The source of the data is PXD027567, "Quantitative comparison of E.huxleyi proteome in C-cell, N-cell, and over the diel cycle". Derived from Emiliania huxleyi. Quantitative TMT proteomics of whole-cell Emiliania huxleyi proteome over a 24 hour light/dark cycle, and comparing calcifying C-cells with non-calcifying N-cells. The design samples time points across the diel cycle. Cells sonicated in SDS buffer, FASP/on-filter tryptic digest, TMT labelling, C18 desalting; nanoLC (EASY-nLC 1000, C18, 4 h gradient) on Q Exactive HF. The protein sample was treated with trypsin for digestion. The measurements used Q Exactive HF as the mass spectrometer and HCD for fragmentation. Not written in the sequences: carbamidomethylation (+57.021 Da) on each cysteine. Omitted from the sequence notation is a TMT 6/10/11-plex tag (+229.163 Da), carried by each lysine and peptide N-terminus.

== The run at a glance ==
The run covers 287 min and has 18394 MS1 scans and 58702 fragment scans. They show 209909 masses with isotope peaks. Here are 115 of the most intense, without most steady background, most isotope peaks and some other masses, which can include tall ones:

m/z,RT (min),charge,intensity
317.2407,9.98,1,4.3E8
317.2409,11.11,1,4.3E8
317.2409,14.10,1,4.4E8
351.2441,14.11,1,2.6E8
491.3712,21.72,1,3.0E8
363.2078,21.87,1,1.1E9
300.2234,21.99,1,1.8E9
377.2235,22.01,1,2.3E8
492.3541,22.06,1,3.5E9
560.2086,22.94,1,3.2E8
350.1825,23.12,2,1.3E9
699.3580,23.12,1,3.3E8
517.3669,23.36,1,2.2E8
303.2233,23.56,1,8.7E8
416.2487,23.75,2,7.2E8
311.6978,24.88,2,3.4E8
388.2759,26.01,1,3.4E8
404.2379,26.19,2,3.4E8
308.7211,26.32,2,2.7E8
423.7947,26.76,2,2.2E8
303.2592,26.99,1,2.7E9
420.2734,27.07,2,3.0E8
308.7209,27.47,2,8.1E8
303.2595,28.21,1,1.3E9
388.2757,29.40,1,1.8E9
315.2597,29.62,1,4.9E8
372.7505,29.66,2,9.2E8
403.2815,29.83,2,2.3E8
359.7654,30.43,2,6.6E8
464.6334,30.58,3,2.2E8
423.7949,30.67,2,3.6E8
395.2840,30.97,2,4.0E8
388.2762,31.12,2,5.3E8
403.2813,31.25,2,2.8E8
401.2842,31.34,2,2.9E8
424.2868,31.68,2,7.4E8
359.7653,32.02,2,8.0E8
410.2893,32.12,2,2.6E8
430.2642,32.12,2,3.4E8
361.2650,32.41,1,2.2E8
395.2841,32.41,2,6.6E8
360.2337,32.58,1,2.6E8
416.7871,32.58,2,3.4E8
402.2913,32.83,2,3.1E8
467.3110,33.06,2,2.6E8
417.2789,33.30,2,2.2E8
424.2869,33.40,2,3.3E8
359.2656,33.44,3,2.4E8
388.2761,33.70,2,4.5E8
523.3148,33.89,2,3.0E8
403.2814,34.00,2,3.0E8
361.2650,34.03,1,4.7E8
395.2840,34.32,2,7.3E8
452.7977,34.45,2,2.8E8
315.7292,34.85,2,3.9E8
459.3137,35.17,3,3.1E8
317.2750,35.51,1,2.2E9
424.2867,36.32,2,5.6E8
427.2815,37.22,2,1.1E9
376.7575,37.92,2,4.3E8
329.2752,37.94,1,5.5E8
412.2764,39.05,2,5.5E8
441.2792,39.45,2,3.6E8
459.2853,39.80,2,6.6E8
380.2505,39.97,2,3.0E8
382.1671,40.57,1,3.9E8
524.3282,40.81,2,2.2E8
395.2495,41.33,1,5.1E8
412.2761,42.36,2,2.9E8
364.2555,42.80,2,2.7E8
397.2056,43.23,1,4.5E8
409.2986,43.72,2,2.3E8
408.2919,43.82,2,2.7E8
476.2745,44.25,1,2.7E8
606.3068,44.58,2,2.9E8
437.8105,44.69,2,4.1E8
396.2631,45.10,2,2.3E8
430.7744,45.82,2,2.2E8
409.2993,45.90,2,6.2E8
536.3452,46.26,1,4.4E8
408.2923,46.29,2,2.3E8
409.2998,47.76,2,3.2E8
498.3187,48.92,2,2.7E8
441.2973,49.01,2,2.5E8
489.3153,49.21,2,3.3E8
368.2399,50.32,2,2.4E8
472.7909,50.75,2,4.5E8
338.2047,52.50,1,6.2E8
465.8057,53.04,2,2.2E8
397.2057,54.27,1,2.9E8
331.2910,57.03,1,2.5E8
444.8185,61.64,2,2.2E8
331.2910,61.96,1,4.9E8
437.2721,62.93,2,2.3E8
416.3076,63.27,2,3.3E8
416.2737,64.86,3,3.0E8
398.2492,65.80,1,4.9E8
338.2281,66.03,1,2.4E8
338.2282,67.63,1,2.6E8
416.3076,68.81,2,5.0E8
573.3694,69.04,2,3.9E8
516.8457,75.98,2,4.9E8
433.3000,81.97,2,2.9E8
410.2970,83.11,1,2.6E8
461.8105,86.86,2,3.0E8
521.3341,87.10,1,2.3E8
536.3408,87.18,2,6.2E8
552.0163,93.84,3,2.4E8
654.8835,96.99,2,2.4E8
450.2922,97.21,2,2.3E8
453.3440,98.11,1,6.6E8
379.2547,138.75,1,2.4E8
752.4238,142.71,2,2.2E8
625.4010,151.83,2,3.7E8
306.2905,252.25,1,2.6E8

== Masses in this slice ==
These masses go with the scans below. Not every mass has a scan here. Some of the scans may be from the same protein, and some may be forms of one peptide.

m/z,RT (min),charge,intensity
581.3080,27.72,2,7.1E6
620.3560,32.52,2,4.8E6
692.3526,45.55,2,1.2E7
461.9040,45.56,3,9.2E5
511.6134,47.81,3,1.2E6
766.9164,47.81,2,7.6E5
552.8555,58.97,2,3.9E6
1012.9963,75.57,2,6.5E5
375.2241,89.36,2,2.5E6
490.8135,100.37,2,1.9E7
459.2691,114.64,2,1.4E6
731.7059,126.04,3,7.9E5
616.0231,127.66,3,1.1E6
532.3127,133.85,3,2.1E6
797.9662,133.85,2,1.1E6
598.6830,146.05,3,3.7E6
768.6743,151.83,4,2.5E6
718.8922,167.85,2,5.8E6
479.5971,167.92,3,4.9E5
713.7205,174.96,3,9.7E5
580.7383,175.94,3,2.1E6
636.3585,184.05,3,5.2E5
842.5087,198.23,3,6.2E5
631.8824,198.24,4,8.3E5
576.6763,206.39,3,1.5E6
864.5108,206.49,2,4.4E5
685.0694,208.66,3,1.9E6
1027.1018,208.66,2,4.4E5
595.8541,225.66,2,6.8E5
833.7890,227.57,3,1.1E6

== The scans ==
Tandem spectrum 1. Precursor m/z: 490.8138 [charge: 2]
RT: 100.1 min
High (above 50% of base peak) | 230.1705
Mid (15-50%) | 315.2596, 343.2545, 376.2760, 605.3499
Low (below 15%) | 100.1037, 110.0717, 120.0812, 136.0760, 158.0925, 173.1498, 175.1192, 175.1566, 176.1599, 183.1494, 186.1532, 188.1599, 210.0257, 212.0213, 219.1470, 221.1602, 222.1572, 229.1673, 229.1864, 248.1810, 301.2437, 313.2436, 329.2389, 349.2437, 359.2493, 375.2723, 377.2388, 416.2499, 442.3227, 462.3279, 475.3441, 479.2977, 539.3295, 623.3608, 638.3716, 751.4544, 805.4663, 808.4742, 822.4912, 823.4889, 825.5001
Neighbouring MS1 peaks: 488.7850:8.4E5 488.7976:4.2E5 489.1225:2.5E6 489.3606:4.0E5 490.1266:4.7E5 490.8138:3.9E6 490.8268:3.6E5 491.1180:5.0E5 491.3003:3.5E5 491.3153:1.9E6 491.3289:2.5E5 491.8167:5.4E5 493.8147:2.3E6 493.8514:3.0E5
Possible identities: unidentified

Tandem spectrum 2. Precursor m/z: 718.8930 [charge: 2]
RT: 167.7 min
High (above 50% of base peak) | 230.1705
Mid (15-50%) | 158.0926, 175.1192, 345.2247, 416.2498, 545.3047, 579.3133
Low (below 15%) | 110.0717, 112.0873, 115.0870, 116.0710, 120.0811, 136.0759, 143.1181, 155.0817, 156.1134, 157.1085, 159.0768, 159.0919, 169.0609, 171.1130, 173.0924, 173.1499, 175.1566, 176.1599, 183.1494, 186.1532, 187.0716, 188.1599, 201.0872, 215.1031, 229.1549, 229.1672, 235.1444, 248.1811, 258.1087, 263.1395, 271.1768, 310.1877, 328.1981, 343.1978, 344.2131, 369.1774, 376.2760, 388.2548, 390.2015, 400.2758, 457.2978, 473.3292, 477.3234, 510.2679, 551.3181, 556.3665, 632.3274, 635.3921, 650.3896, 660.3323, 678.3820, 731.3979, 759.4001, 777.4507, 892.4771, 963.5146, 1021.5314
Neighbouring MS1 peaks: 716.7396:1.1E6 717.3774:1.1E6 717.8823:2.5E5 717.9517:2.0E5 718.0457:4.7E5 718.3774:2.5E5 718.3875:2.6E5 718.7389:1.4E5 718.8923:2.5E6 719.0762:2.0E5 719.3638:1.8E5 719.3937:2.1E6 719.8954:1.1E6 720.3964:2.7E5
Possible identities:
* WYVVDAEGLR | 0.99
Source protein: Large ribosomal subunit protein uL13c (EHUX00137_LOCUS31349, A0A7S3T2V9)
Assigned peaks:
ion	m/z
imm R-NH3	112.0873
imm Y	136.0759
internal GL-CO	143.1181
y1-H2O	157.1085
y1-NH3	158.0926
internal DA-CO	159.0768
imm W	159.0919
internal GL	171.1130
internal AE-CO	173.0924
y1	175.1192
internal DA	187.0716
internal AE	201.0872
internal VD	215.1031
intact tag	230.1705
internal YV-CO	235.1444
internal AEG	258.1087
internal YV	263.1395
y2-NH3	271.1768
y3-NH3	328.1981
y3	345.2247
a1	388.2548
b1	416.2498
y5	545.3047
a2	551.3181
b2	579.3133
a3	650.3896
y6	660.3323
b3	678.3820
y7	759.4001
b4	777.4507
b5	892.4771
b6	963.5146
y9	1021.5314

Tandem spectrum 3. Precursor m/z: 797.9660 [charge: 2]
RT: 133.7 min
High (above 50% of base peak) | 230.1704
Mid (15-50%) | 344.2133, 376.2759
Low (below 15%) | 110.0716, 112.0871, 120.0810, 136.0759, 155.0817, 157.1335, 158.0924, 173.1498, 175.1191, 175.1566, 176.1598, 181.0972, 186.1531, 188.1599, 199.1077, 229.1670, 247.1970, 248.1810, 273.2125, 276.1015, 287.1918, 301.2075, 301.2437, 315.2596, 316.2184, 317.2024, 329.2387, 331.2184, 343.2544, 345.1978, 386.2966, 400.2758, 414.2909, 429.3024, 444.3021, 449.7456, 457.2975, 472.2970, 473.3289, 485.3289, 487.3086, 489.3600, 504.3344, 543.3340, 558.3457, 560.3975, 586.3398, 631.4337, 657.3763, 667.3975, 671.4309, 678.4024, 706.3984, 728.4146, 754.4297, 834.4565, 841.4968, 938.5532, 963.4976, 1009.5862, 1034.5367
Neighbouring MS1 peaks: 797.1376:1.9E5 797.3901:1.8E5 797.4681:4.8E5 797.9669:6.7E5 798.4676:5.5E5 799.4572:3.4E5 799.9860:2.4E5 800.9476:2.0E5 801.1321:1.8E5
Possible identities:
* NIEAALSYQK | 0.99
Source protein: Uncharacterized protein (EMIHUDRAFT_467620, R1F6F9)
Assigned peaks:
ion	m/z
imm Y	136.0759
intact tag	230.1704
a1	316.2184
b1	344.2133
y1	376.2759
a2	429.3024
b2	457.2975
y2-NH3	487.3086
y2	504.3344
a3	558.3457
b3	586.3398
b4	657.3763
y3	667.3975
b5	728.4146
y4	754.4297
b6	841.4968
y6	938.5532
y7	1009.5862

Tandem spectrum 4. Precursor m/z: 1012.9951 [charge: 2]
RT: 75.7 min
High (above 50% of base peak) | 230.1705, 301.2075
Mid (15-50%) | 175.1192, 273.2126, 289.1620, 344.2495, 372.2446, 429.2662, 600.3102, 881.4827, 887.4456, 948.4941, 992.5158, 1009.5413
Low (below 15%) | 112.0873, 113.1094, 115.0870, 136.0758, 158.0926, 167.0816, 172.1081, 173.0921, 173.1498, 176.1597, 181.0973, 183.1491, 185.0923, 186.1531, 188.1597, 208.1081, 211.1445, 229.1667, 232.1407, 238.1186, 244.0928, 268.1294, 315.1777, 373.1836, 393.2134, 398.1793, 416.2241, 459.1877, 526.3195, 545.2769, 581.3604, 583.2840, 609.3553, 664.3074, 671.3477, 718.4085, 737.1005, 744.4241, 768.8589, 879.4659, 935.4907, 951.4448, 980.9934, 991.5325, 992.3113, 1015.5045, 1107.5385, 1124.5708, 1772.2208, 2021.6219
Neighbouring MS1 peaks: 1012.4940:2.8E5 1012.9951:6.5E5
Possible identities: no confident match

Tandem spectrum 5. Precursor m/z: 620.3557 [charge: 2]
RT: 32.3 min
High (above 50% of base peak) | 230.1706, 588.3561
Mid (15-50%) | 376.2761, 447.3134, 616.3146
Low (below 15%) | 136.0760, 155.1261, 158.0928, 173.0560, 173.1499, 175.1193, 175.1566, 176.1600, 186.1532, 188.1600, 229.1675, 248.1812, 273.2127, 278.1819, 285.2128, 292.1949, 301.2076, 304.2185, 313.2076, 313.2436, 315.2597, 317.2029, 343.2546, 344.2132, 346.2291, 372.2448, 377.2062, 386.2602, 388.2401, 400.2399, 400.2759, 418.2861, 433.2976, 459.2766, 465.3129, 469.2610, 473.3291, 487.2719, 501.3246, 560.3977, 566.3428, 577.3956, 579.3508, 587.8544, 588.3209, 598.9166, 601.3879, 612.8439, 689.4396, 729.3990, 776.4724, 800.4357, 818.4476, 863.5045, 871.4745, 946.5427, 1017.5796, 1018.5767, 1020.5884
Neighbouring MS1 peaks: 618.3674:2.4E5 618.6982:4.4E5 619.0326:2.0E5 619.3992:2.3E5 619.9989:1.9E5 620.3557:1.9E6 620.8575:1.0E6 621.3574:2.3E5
Possible identities:
* M[Oxidation]SSEIAK | 0.90
Source protein: Large ribosomal subunit protein uL13c (EHUX00137_LOCUS31349, A0A7S3T2V9)
Assigned peaks:
ion	m/z
intact tag	230.1706
y1	376.2761
b1	377.2062
b2-CH4SO	400.2399
y2	447.3134
b3-CH4SO	487.2719
y3	560.3977
prec-CH4SO(2+)	588.3561
b4-CH4SO	616.3146
y4	689.4396
b5-CH4SO	729.3990
y5	776.4724
b6-CH4SO	800.4357
y6	863.5045

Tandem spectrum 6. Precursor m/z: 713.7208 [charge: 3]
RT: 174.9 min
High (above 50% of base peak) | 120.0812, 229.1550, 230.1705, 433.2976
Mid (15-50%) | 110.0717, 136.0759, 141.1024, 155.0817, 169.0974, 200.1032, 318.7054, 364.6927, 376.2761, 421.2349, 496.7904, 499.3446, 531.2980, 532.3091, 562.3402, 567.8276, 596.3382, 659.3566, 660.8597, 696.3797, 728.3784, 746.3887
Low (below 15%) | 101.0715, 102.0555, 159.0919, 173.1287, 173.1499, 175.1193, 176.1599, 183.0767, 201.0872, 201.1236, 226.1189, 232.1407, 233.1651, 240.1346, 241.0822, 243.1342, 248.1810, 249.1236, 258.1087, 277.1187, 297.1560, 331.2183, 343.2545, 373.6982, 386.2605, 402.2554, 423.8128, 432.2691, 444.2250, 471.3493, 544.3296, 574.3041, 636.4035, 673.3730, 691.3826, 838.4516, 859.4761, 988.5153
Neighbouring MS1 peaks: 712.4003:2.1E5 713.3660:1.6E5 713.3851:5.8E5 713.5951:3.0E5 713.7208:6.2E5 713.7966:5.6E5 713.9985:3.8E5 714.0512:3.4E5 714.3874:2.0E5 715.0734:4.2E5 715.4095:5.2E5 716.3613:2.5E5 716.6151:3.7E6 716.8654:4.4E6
Possible identities:
* TAEQSLEAQLFEEGK isolated at M+1 | 0.99
Source protein: Uncharacterized protein (EHUX00137_LOCUS9947, A0A7S3RYI8)
Assigned peaks:
ion	m/z
imm Q	101.0715
imm E	102.0555
imm F	120.0812
intact tag	230.1705
b1	331.2183
y1	376.2761
b2	402.2554
y2	433.2976
b3	531.2980
y3-H2O	544.3296
y3	562.3402
b4	659.3566
y4-H2O	673.3730
y4	691.3826
b5-H2O	728.3784
b5	746.3887
y5	838.4516
b6	859.4761
b7	988.5153

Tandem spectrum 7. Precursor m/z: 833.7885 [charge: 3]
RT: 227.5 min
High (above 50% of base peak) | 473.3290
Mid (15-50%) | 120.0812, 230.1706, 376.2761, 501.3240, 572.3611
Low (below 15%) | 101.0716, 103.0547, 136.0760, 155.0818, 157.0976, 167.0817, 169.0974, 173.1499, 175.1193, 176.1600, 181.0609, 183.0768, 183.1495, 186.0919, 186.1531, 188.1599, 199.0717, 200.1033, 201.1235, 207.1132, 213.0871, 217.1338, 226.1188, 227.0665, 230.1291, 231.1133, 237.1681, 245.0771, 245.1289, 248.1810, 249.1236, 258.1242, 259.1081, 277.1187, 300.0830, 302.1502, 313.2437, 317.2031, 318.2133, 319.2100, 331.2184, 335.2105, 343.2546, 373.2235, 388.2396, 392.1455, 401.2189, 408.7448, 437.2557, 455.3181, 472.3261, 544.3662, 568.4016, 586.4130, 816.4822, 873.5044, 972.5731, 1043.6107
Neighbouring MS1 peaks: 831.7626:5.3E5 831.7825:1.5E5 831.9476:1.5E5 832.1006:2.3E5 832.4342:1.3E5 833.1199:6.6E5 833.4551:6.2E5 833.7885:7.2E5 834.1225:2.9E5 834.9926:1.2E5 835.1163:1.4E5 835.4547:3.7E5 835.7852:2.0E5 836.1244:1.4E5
Possible identities:
* TGLAPFGVAQFEDDSFLPK isolated at M+2 | 0.99
Source protein: Uncharacterized protein (EMIHUDRAFT_467620, R1F6F9)
Assigned peaks:
ion	m/z
imm Q	101.0716
imm F	120.0812
internal GV	157.0976
internal AP	169.0974
internal AQ	200.1033
internal PF-CO	217.1338
internal ED-H2O	227.0665
intact tag	230.1706
y2(2+)	237.1681
internal ED	245.0771
internal PF	245.1289
internal FE-CO	249.1236
internal FE-H2O	259.1081
internal FE	277.1187
internal PFG	302.1502
b1	331.2184
y1	376.2761
b2	388.2396
internal FED	392.1455
internal PFGV	401.2189
y2-H2O	455.3181
y2	473.3290
b3	501.3240
a4	544.3662
y3-H2O	568.4016
b4	572.3611
y3	586.4130
b6	816.4822
b7	873.5044
b8	972.5731
b9	1043.6107

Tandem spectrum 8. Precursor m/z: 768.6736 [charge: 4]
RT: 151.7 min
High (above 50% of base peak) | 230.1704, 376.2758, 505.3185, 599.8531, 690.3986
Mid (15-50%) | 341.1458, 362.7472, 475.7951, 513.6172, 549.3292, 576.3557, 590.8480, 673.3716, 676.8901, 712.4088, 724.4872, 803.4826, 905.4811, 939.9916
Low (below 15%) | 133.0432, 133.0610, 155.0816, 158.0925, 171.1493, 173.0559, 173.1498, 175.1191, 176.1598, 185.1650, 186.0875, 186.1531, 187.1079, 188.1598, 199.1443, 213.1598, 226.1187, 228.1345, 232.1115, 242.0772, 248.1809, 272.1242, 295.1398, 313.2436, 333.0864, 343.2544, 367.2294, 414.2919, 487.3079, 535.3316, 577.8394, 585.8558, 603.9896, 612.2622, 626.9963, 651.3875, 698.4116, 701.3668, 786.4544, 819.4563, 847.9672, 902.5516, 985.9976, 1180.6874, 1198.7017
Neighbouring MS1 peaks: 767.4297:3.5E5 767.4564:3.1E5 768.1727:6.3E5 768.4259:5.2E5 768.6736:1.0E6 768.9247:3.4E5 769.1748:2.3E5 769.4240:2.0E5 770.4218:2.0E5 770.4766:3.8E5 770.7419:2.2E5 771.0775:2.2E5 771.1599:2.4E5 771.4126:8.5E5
Possible identities:
* HKPEFTPGADVGDCVVVINAEK isolated at M+2 | 0.99
Source protein: Large ribosomal subunit protein uL13c (EHUX00137_LOCUS31349, A0A7S3T2V9)
Assigned peaks:
ion	m/z
imm C(cam)	133.0432
internal PG	155.0816
internal NA-CO	158.0925
internal VV-CO	171.1493
internal GD	173.0559
internal VI-CO	185.1650
internal NA	186.0875
internal VV	199.1443
internal VI	213.1598
internal PGA	226.1187
internal IN	228.1345
intact tag	230.1704
internal DVG	272.1242
internal GDC	333.0864
internal PGAD	341.1458
b2(2+)	362.7472
b1	367.2294
y1	376.2758
b4(2+)	475.7951
y2-H2O	487.3079
y2	505.3185
b10(3+)	513.6172
b5(2+)	549.3292
y3	576.3557
b6-H2O(2+)	590.8480
b6(2+)	599.8531
b13(3+)	603.9896
y4-NH3	673.3716
b8(2+)	676.8901
y4	690.3986
b9(2+)	712.4088
b2	724.4872
y5-NH3	786.4544
y5	803.4826
b11(2+)	819.4563
b12(2+)	847.9672
y6	902.5516
b13(2+)	905.4811
b6-H2O	1180.6874
b6	1198.7017

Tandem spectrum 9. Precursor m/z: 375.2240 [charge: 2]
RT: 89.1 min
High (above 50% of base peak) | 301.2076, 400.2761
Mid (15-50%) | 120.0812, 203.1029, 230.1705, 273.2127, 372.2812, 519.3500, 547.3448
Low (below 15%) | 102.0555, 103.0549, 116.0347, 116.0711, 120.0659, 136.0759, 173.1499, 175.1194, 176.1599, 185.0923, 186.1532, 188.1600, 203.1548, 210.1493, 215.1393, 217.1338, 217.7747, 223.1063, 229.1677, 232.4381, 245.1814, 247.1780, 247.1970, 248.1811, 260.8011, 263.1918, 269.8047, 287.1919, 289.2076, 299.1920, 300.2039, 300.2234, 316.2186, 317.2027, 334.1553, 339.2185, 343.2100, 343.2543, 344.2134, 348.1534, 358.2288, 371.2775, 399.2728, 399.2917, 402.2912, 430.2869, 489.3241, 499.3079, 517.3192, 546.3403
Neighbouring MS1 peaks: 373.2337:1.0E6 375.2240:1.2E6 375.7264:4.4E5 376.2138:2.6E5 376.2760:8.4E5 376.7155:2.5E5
Possible identities: no peptide assigned

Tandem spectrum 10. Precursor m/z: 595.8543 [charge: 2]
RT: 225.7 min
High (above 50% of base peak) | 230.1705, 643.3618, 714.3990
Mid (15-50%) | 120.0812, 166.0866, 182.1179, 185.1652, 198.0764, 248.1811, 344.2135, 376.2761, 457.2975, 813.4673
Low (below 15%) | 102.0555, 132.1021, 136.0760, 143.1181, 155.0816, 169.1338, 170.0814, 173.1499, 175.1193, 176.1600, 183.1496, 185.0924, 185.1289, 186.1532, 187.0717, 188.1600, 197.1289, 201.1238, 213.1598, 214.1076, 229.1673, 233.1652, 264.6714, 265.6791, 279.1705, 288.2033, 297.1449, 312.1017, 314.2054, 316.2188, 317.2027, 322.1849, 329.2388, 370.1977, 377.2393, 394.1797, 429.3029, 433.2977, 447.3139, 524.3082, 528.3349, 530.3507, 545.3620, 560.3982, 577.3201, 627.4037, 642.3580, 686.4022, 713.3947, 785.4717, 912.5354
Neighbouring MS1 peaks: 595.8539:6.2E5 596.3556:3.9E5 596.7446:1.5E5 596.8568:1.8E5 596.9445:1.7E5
Possible identities:
* NLADAVVIF | 0.99
Source protein: Uncharacterized protein (EMIHUDRAFT_467620, R1F6F9)
Assigned peaks:
ion	m/z
imm F	120.0812
y1	166.0866
internal LA	185.1289
internal VI-CO	185.1652
internal AD	187.0717
internal VI	213.1598
intact tag	230.1705
y2	279.1705
a1	316.2188
b1	344.2135
a2	429.3029
b2	457.2975
b3	528.3349
b4	643.3618
a5	686.4022
b5	714.3990
a6	785.4717
b6	813.4673
b7	912.5354

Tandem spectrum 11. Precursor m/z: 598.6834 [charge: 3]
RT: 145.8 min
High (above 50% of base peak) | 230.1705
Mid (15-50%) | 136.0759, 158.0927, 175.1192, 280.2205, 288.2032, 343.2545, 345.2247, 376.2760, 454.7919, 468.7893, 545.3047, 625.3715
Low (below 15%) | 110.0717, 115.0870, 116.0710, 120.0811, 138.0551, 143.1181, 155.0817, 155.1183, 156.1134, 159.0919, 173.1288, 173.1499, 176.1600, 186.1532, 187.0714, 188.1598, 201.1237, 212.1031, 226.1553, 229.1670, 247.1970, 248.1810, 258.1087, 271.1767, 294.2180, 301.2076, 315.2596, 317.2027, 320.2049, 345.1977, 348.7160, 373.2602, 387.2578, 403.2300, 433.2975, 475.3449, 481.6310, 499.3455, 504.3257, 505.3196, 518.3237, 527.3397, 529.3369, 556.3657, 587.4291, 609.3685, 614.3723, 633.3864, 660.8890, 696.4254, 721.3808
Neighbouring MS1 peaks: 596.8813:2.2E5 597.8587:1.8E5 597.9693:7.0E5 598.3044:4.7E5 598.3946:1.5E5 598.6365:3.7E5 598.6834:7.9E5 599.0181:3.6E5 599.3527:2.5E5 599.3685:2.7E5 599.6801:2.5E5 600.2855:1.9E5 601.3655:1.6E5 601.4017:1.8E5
Against scan 2, this peptide measures about 357.26 Da heavier. Recurring here: scan 2's y1, y3 and y5.
Possible identities:
* KWYVVDAEGLR | 0.99
Source protein: Large ribosomal subunit protein uL13c (EHUX00137_LOCUS31349, A0A7S3T2V9)
Assigned peaks:
ion	m/z
imm Y	136.0759
y1-NH3	158.0927
imm W	159.0919
y1	175.1192
intact tag	230.1705
internal AEG	258.1087
y2-NH3	271.1767
y2	288.2032
b1(2+)	294.2180
y3	345.2247
b2(2+)	387.2578
b3(2+)	468.7893
b4(2+)	518.3237
y5	545.3047
b1	587.4291
b6(2+)	625.3715
b7(2+)	660.8890

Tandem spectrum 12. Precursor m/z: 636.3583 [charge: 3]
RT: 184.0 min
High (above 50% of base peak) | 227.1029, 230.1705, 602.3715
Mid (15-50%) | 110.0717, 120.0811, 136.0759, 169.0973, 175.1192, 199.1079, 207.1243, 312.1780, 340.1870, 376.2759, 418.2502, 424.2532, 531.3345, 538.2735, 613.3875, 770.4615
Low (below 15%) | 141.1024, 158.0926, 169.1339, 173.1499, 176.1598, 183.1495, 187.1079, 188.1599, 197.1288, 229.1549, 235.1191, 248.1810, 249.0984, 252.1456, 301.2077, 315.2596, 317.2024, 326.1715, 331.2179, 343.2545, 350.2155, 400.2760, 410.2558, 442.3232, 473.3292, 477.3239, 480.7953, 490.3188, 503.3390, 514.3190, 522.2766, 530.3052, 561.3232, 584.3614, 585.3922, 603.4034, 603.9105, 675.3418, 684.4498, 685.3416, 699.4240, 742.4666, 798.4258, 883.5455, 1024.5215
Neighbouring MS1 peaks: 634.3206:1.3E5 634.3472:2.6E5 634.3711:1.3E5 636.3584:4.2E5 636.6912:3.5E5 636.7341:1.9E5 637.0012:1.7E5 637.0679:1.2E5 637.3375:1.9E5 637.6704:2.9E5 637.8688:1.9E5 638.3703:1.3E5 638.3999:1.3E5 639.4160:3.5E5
Possible identities:
* TSLAPALPELFPEHR | 0.99
Source protein: Uncharacterized protein (EMIHUDRAFT_467620, R1F6F9)
Assigned peaks:
ion	m/z
imm H	110.0717
imm F	120.0811
y1-NH3	158.0926
y1	175.1192
intact tag	230.1705
y2	312.1780
b1	331.2179
internal LPE	340.1870
b2	418.2502
a3	503.3390
b3	531.3345
y4	538.2735
b4-H2O	584.3614
b4	602.3715
y5	685.3416
b5	699.4240
a6	742.4666
b6	770.4615
y6	798.4258
b7	883.5455
y8	1024.5215

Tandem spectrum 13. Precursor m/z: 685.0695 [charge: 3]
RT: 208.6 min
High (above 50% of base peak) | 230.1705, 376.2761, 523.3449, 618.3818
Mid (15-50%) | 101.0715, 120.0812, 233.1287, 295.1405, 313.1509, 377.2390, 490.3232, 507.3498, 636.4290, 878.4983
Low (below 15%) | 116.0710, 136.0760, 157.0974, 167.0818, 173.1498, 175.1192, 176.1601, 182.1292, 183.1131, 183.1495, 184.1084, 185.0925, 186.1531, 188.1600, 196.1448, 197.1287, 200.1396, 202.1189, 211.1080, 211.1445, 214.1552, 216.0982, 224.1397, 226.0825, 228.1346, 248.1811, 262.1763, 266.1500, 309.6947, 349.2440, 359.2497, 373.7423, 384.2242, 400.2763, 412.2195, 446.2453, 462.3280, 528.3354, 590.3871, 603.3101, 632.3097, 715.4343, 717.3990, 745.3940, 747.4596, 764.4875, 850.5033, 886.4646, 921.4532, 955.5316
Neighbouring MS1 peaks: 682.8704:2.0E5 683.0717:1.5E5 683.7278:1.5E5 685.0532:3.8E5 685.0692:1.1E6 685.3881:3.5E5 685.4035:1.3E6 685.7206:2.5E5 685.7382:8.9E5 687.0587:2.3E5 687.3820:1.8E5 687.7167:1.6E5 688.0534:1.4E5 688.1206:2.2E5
Possible identities:
* FLQPYPSQVQLFK | 0.99
Source protein: Uncharacterized protein (EMIHUDRAFT_467620, R1F6F9)
Assigned peaks:
ion	m/z
imm Q	101.0715
imm F	120.0812
imm Y	136.0760
internal PS-CO	157.0974
internal PS-H2O	167.0818
internal PS	185.0925
internal QV-CO	200.1396
internal SQ	216.0982
internal QV	228.1346
intact tag	230.1705
y2(2+)	262.1763
internal PSQ-H2O	295.1405
internal PSQ	313.1509
a1	349.2440
y1-NH3	359.2497
y1	376.2761
b1	377.2390
internal PSQV	412.2195
a2	462.3280
b2	490.3232
y2	523.3449
a3	590.3871
b3	618.3818
y3	636.4290
b4	715.4343
y4-NH3	747.4596
y4	764.4875
a5	850.5033
b5	878.4983

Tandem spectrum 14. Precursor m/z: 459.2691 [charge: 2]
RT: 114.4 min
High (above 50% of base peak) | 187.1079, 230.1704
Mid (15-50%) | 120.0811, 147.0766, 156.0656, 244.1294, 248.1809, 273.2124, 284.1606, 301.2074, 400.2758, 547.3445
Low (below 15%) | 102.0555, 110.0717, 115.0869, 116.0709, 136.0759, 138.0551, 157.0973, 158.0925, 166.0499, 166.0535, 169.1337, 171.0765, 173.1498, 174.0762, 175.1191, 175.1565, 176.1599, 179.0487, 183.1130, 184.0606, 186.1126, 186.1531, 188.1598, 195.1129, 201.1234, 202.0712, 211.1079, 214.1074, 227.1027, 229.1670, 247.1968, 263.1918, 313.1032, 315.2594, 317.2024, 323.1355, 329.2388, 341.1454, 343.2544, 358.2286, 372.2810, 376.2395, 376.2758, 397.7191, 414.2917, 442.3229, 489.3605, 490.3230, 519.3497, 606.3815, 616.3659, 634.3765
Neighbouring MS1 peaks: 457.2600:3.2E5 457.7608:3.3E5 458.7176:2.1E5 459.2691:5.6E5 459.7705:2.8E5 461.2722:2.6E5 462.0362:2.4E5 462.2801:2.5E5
Possible identities:
* AVFSPPA | 0.35
Source protein: Uncharacterized protein (EHUX00137_LOCUS9947, A0A7S3RYI8), if the peptide is right
Assigned peaks:
ion	m/z
imm F	120.0811
y2	187.1079
intact tag	230.1704
a1	273.2124
y3	284.1606
b1	301.2074
a2	372.2810
b2	400.2758
a3	519.3497
b3	547.3445
a4	606.3815
b4-H2O	616.3659
b4	634.3765

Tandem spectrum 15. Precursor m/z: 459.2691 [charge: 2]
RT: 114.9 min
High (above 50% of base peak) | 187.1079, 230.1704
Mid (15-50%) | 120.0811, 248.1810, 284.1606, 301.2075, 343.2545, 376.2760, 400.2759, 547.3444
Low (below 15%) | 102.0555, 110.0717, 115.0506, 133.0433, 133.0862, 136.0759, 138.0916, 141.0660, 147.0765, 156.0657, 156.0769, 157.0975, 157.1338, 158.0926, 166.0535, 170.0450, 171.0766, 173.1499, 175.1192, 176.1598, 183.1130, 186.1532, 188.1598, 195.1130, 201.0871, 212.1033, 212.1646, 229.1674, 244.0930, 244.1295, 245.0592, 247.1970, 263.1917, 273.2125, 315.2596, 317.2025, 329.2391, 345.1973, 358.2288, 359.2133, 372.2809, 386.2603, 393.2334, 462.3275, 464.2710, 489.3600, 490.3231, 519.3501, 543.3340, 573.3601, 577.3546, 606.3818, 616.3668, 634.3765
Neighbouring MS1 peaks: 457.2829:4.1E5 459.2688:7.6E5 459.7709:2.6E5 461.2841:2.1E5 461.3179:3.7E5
Possible identities:
* AVFSPPA | 0.40
Source protein: Uncharacterized protein (EHUX00137_LOCUS9947, A0A7S3RYI8), if the peptide is right
Assigned peaks:
ion	m/z
imm F	120.0811
y2	187.1079
internal PP	195.1130
intact tag	230.1704
a1	273.2125
y3	284.1606
b1	301.2075
a2	372.2809
b2	400.2759
a3	519.3501
b3	547.3444
a4	606.3818
b4-H2O	616.3668
b4	634.3765

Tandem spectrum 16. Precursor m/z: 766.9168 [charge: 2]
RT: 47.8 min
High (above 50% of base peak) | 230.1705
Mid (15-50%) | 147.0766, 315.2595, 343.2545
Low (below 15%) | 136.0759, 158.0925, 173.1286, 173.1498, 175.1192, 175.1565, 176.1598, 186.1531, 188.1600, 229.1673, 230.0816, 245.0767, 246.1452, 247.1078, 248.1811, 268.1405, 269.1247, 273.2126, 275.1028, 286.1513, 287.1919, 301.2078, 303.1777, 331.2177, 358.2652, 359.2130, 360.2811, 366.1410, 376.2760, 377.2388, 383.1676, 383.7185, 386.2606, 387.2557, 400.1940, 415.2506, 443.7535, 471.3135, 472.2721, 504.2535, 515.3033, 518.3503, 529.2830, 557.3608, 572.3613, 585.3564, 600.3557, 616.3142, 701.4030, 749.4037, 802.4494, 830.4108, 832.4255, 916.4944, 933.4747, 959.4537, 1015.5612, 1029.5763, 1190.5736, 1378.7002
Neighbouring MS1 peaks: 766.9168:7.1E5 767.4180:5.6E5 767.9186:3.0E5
Possible identities:
* IQETTGGLSNQR | 0.99
Source protein: Uncharacterized protein (EMIHUDRAFT_467620, R1F6F9)
Assigned peaks:
ion	m/z
y1-NH3	158.0925
y1	175.1192
intact tag	230.1705
y2-NH3	286.1513
y2	303.1777
a1	315.2595
b1	343.2545
y3-NH3	400.1940
b2	471.3135
y4	504.2535
a3	572.3613
b3	600.3557
b4	701.4030
b5	802.4494
y8	832.4255
b7	916.4944
y9	933.4747
b8	1029.5763
y11	1190.5736

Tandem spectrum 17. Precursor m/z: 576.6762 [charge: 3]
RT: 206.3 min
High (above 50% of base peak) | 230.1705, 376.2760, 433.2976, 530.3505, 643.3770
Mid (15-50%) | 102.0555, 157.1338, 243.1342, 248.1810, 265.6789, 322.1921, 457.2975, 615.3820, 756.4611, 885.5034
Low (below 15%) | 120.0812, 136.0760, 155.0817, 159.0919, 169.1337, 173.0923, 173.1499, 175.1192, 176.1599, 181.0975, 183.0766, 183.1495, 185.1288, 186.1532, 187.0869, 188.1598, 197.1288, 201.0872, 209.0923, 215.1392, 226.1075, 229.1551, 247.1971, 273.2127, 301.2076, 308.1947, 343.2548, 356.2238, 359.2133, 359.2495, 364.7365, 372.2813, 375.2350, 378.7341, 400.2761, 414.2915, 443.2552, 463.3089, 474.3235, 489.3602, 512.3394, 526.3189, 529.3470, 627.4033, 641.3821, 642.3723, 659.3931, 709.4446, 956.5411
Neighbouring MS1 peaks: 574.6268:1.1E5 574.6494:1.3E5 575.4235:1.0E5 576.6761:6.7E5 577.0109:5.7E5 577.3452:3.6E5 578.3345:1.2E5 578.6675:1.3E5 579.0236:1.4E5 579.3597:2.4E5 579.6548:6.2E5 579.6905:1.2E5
Possible identities:
* AVGWLEALEPGK | 0.99
Source protein: Uncharacterized protein (EMIHUDRAFT_467620, R1F6F9)
Assigned peaks:
ion	m/z
imm E	102.0555
internal PG	155.0817
internal AL-CO	157.1338
imm W	159.0919
internal EA-CO	173.0923
internal EA-H2O	183.0766
internal AL	185.1288
internal EA	201.0872
internal LE-CO	215.1392
intact tag	230.1705
internal LE	243.1342
y3(2+)	265.6789
a1	273.2127
b1	301.2076
y1-NH3	359.2495
a2	372.2813
y1	376.2760
b2	400.2761
y2	433.2976
b3	457.2975
y3-H2O	512.3394
y3	530.3505
a4	615.3820
y4-H2O	641.3821
y4-NH3	642.3723
b4	643.3770
y4	659.3931
b5	756.4611
b6	885.5034
b7	956.5411

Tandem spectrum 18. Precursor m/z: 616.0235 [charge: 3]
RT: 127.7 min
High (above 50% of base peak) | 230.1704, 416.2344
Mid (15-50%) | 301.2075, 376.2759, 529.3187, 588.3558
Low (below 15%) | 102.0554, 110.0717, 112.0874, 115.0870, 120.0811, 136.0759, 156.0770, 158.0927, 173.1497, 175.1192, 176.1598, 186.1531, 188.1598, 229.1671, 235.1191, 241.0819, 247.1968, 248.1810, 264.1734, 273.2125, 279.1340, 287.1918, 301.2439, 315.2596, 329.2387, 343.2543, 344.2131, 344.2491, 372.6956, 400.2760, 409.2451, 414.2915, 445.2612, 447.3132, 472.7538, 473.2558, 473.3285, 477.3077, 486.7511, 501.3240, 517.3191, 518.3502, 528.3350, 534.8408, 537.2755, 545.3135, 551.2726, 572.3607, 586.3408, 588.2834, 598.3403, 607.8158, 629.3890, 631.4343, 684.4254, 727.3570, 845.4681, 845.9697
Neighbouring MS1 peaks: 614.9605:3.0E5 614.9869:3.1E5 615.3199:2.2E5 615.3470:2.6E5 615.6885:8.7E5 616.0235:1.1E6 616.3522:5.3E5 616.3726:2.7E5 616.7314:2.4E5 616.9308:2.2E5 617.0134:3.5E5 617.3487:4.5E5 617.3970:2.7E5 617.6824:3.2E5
Possible identities:
* GGEDRVEEIIAAK isolated at M+1 | 0.99
Source protein: Uncharacterized protein (EMIHUDRAFT_467620, R1F6F9)
Assigned peaks:
ion	m/z
imm E	102.0554
imm R-NH3	112.0874
intact tag	230.1704
b1	287.1918
b2	344.2131
b5(2+)	372.6956
y1	376.2759
a3	445.2612
y2	447.3132
b3	473.2558
b7(2+)	486.7511
y3-NH3	501.3240
y3	518.3502
b8(2+)	551.2726
b4	588.2834
b9(2+)	607.8158
y9(2+)	629.3890
y4	631.4343
b5-NH3	727.3570

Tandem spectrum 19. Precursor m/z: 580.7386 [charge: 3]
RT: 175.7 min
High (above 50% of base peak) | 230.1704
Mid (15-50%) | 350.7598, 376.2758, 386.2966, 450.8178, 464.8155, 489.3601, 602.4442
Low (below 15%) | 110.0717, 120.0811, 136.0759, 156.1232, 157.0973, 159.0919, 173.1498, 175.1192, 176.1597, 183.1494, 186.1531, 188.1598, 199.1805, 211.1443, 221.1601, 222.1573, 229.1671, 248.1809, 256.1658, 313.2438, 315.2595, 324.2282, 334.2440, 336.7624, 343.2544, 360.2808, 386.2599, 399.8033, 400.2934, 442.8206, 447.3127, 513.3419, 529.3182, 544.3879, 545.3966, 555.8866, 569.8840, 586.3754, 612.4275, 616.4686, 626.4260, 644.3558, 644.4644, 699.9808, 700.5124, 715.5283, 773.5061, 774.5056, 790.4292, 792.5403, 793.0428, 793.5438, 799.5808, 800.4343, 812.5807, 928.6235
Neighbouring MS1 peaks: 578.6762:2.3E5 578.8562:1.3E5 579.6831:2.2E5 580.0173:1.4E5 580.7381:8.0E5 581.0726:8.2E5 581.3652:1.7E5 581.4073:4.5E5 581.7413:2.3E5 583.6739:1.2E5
Possible identities:
* LKVEPLLLK | 0.99
Source protein: Uncharacterized protein (EMIHUDRAFT_467620, R1F6F9)
Assigned peaks:
ion	m/z
internal PL-CO	183.1494
internal PL	211.1443
intact tag	230.1704
a1	315.2595
internal PLL	324.2282
b1	343.2544
b2(2+)	350.7598
y1	376.2758
b3(2+)	400.2934
b4(2+)	464.8155
y2	489.3601
b5(2+)	513.3419
b6(2+)	569.8840
internal KVE	586.3754
y3	602.4442
b7(2+)	626.4260
b2	700.5124
y4	715.5283
b3	799.5808
y5	812.5807
b4	928.6235

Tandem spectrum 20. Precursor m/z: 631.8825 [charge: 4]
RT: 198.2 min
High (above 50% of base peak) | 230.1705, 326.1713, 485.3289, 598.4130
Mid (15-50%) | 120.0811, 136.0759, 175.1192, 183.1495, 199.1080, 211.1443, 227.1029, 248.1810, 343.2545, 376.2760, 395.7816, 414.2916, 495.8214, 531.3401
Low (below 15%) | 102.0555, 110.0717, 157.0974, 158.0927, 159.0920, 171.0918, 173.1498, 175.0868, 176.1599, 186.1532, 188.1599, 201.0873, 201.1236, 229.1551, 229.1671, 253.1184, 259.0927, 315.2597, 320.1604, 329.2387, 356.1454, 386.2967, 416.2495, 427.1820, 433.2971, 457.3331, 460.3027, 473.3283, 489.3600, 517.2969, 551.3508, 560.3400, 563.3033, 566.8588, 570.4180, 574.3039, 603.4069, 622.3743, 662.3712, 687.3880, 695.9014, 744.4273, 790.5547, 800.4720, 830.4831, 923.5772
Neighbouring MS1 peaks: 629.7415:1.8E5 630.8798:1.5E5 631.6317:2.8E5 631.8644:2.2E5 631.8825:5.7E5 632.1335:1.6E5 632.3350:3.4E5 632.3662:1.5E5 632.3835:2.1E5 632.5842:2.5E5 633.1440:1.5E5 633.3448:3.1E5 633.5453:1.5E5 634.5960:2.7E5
Possible identities:
* LAALPLDLPEEAAAEGKK isolated at M+1 | 0.99
Source protein: Uncharacterized protein (EMIHUDRAFT_467620, R1F6F9)
Assigned peaks:
ion	m/z
imm E	102.0555
intact tag	230.1705
a1	315.2597
internal PLD	326.1713
b1	343.2545
internal PEE	356.1454
y1	376.2760
a2	386.2967
y3(2+)	395.7816
b2	414.2916
internal PEEA	427.1820
a3	457.3331
y4(2+)	460.3027
b3	485.3289
y5(2+)	495.8214
y6(2+)	531.3401
y7(2+)	566.8588
a4	570.4180
b4	598.4130
y8-H2O(2+)	622.3743
y9-NH3(2+)	687.3880
y9(2+)	695.9014
y10(2+)	744.4273
y3	790.5547
b7	923.5772

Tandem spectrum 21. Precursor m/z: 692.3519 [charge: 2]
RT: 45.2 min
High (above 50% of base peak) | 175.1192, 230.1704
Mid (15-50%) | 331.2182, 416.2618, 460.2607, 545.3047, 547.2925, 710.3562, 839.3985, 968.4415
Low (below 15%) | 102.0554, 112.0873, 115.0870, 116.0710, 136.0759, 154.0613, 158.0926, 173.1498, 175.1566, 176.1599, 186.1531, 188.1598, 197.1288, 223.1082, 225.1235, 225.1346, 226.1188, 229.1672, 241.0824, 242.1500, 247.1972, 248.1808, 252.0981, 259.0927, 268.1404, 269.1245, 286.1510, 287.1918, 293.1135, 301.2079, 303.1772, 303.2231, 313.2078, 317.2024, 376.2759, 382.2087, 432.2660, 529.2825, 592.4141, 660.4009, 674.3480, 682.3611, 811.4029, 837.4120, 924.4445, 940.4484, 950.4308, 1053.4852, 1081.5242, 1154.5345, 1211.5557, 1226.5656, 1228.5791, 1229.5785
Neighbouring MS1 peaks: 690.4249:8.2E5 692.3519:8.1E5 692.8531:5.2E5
Possible identities:
* TESYEELQR | 0.99
Source protein: Large ribosomal subunit protein uL13c (EHUX00137_LOCUS31349, A0A7S3T2V9)
Assigned peaks:
ion	m/z
imm E	102.0554
imm R-NH3	112.0873
imm Y	136.0759
y1-NH3	158.0926
y1	175.1192
intact tag	230.1704
internal EE-H2O	241.0824
internal LQ	242.1500
internal EE	259.0927
y2-NH3	286.1510
internal YE	293.1135
y2	303.1772
a1	303.2231
b1	331.2182
y3	416.2618
a2	432.2660
b2	460.2607
b3-H2O	529.2825
y4	545.3047
b3	547.2925
y5	674.3480
a4	682.3611
b4	710.3562
a5	811.4029
y6	837.4120
b5	839.3985
y7	924.4445
a6	940.4484
b6-H2O	950.4308
b6	968.4415
y8	1053.4852
b7	1081.5242

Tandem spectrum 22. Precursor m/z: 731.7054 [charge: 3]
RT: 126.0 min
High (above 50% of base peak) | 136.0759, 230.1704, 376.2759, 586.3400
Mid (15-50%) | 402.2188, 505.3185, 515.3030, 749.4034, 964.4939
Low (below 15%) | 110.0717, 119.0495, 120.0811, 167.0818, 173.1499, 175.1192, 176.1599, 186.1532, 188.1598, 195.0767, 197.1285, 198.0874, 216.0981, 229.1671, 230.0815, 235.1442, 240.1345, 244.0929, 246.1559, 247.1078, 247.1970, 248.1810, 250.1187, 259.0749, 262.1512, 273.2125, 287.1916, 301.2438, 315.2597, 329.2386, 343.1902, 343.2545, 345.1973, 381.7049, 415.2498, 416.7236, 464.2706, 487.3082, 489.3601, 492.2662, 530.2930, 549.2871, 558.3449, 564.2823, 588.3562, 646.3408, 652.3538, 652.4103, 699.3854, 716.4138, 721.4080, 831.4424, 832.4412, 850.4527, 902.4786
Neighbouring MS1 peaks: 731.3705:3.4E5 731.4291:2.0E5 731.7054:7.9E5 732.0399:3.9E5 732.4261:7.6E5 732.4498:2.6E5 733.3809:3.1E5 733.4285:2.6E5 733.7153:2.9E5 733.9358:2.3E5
Possible identities:
* GDIAYTNYVADQM[Oxidation]EK isolated at M+1 | 0.99
Source protein: Uncharacterized protein (EMIHUDRAFT_467620, R1F6F9)
Assigned peaks:
ion	m/z
imm Y	136.0759
internal TN-H2O	198.0874
internal TN	216.0981
intact tag	230.1704
internal DQ	244.0929
b1	287.1916
y1	376.2759
y4-H2O(2+)	381.7049
b2	402.2188
a3	487.3082
y2	505.3185
b3	515.3030
a4	558.3449
b4	586.3400
y3-CH4SO	588.3562
y3	652.3538
y4-CH4SO	716.4138
a5	721.4080
b5	749.4034
y5-CH4SO	831.4424
b6-H2O	832.4412
b6	850.4527
y6-CH4SO	902.4786
b7	964.4939

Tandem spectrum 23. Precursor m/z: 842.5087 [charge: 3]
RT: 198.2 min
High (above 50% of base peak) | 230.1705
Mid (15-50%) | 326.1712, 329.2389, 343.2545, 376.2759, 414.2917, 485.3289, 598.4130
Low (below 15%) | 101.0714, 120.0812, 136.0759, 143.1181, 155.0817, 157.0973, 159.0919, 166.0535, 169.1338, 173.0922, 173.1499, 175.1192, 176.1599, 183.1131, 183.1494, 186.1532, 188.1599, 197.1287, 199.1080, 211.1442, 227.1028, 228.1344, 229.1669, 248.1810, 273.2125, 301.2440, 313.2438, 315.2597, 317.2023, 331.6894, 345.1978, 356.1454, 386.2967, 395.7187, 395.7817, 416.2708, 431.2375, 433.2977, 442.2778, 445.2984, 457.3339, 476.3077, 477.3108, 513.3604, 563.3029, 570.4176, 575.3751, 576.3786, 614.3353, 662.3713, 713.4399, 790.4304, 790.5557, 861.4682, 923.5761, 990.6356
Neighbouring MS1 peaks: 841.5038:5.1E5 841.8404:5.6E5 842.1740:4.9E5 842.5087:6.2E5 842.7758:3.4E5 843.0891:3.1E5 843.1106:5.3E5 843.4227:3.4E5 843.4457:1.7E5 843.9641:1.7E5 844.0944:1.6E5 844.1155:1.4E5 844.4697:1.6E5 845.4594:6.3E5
Possible identities:
* LAALPLDLPEEAAAEGKK isolated at M+2 | 0.85
Source protein: Uncharacterized protein (EMIHUDRAFT_467620, R1F6F9)
Assigned peaks:
ion	m/z
intact tag	230.1705
a1	315.2597
internal PLD	326.1712
b1	343.2545
internal PEE	356.1454
y1	376.2759
a2	386.2967
y3(2+)	395.7817
b2	414.2917
a3	457.3339
b3	485.3289
a4	570.4176
b4	598.4130
y3	790.5557
b7	923.5761
y5	990.6356

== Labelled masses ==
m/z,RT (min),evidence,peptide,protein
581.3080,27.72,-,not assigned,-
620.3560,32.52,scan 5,M[Oxidation]SSEIAK,Large ribosomal subunit protein uL13c (A0A7S3T2V9)
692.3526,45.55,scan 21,TESYEELQR,Large ribosomal subunit protein uL13c (A0A7S3T2V9)
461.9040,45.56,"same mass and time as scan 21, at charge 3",TESYEELQR,Large ribosomal subunit protein uL13c (A0A7S3T2V9)
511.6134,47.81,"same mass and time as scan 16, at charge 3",IQETTGGLSNQR,Uncharacterized protein (R1F6F9)
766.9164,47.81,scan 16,IQETTGGLSNQR,Uncharacterized protein (R1F6F9)
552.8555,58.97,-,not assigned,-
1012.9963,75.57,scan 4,not assigned,-
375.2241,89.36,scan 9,not assigned,-
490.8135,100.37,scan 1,not assigned,-
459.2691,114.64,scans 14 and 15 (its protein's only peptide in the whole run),AVFSPPA (only a guess),"Uncharacterized protein (A0A7S3RYI8), if the peptide is right (rests on one peptide)"
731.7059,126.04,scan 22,GDIAYTNYVADQM[Oxidation]EK isolated at M+1,Uncharacterized protein (R1F6F9)
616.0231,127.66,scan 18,GGEDRVEEIIAAK isolated at M+1,Uncharacterized protein (R1F6F9)
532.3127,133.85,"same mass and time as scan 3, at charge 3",NIEAALSYQK,Uncharacterized protein (R1F6F9)
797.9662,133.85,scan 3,NIEAALSYQK,Uncharacterized protein (R1F6F9)
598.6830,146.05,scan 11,KWYVVDAEGLR,Large ribosomal subunit protein uL13c (A0A7S3T2V9)
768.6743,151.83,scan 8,HKPEFTPGADVGDCVVVINAEK isolated at M+2,Large ribosomal subunit protein uL13c (A0A7S3T2V9)
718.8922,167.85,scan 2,WYVVDAEGLR,Large ribosomal subunit protein uL13c (A0A7S3T2V9)
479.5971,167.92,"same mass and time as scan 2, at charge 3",WYVVDAEGLR,Large ribosomal subunit protein uL13c (A0A7S3T2V9)
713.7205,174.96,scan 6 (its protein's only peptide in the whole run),TAEQSLEAQLFEEGK isolated at M+1,Uncharacterized protein (A0A7S3RYI8) (rests on one peptide)
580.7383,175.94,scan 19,LKVEPLLLK,Uncharacterized protein (R1F6F9)
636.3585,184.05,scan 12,TSLAPALPELFPEHR,Uncharacterized protein (R1F6F9)
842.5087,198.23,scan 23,LAALPLDLPEEAAAEGKK isolated at M+2,Uncharacterized protein (R1F6F9)
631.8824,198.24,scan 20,LAALPLDLPEEAAAEGKK isolated at M+1,Uncharacterized protein (R1F6F9)
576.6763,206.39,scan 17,AVGWLEALEPGK,Uncharacterized protein (R1F6F9)
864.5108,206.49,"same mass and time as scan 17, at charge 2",AVGWLEALEPGK,Uncharacterized protein (R1F6F9)
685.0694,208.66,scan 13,FLQPYPSQVQLFK,Uncharacterized protein (R1F6F9)
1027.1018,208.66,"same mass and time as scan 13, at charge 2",FLQPYPSQVQLFK,Uncharacterized protein (R1F6F9)
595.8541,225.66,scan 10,NLADAVVIF,Uncharacterized protein (R1F6F9)
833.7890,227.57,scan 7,TGLAPFGVAQFEDDSFLPK isolated at M+2,Uncharacterized protein (R1F6F9)

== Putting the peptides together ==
- Scans 2, 5, 8, 11 and 21: 5 peptides of Large ribosomal subunit protein uL13c (EHUX00137_LOCUS31349, A0A7S3T2V9). These scans cover residues 70-80, 84-90, 96-117 and 142-150 of its 223 residues.
- Scans 3, 7, 10, 12, 13, 16, 17, 18, 19, 20, 22 and 23: 11 peptides of Uncharacterized protein (EMIHUDRAFT_467620, R1F6F9). These scans cover residues 41-50, 103-120, 180-191, 235-243, 304-316, 337-351, 415-426, 585-593, 771-783, 869-883 and 931-949 of its 981 residues.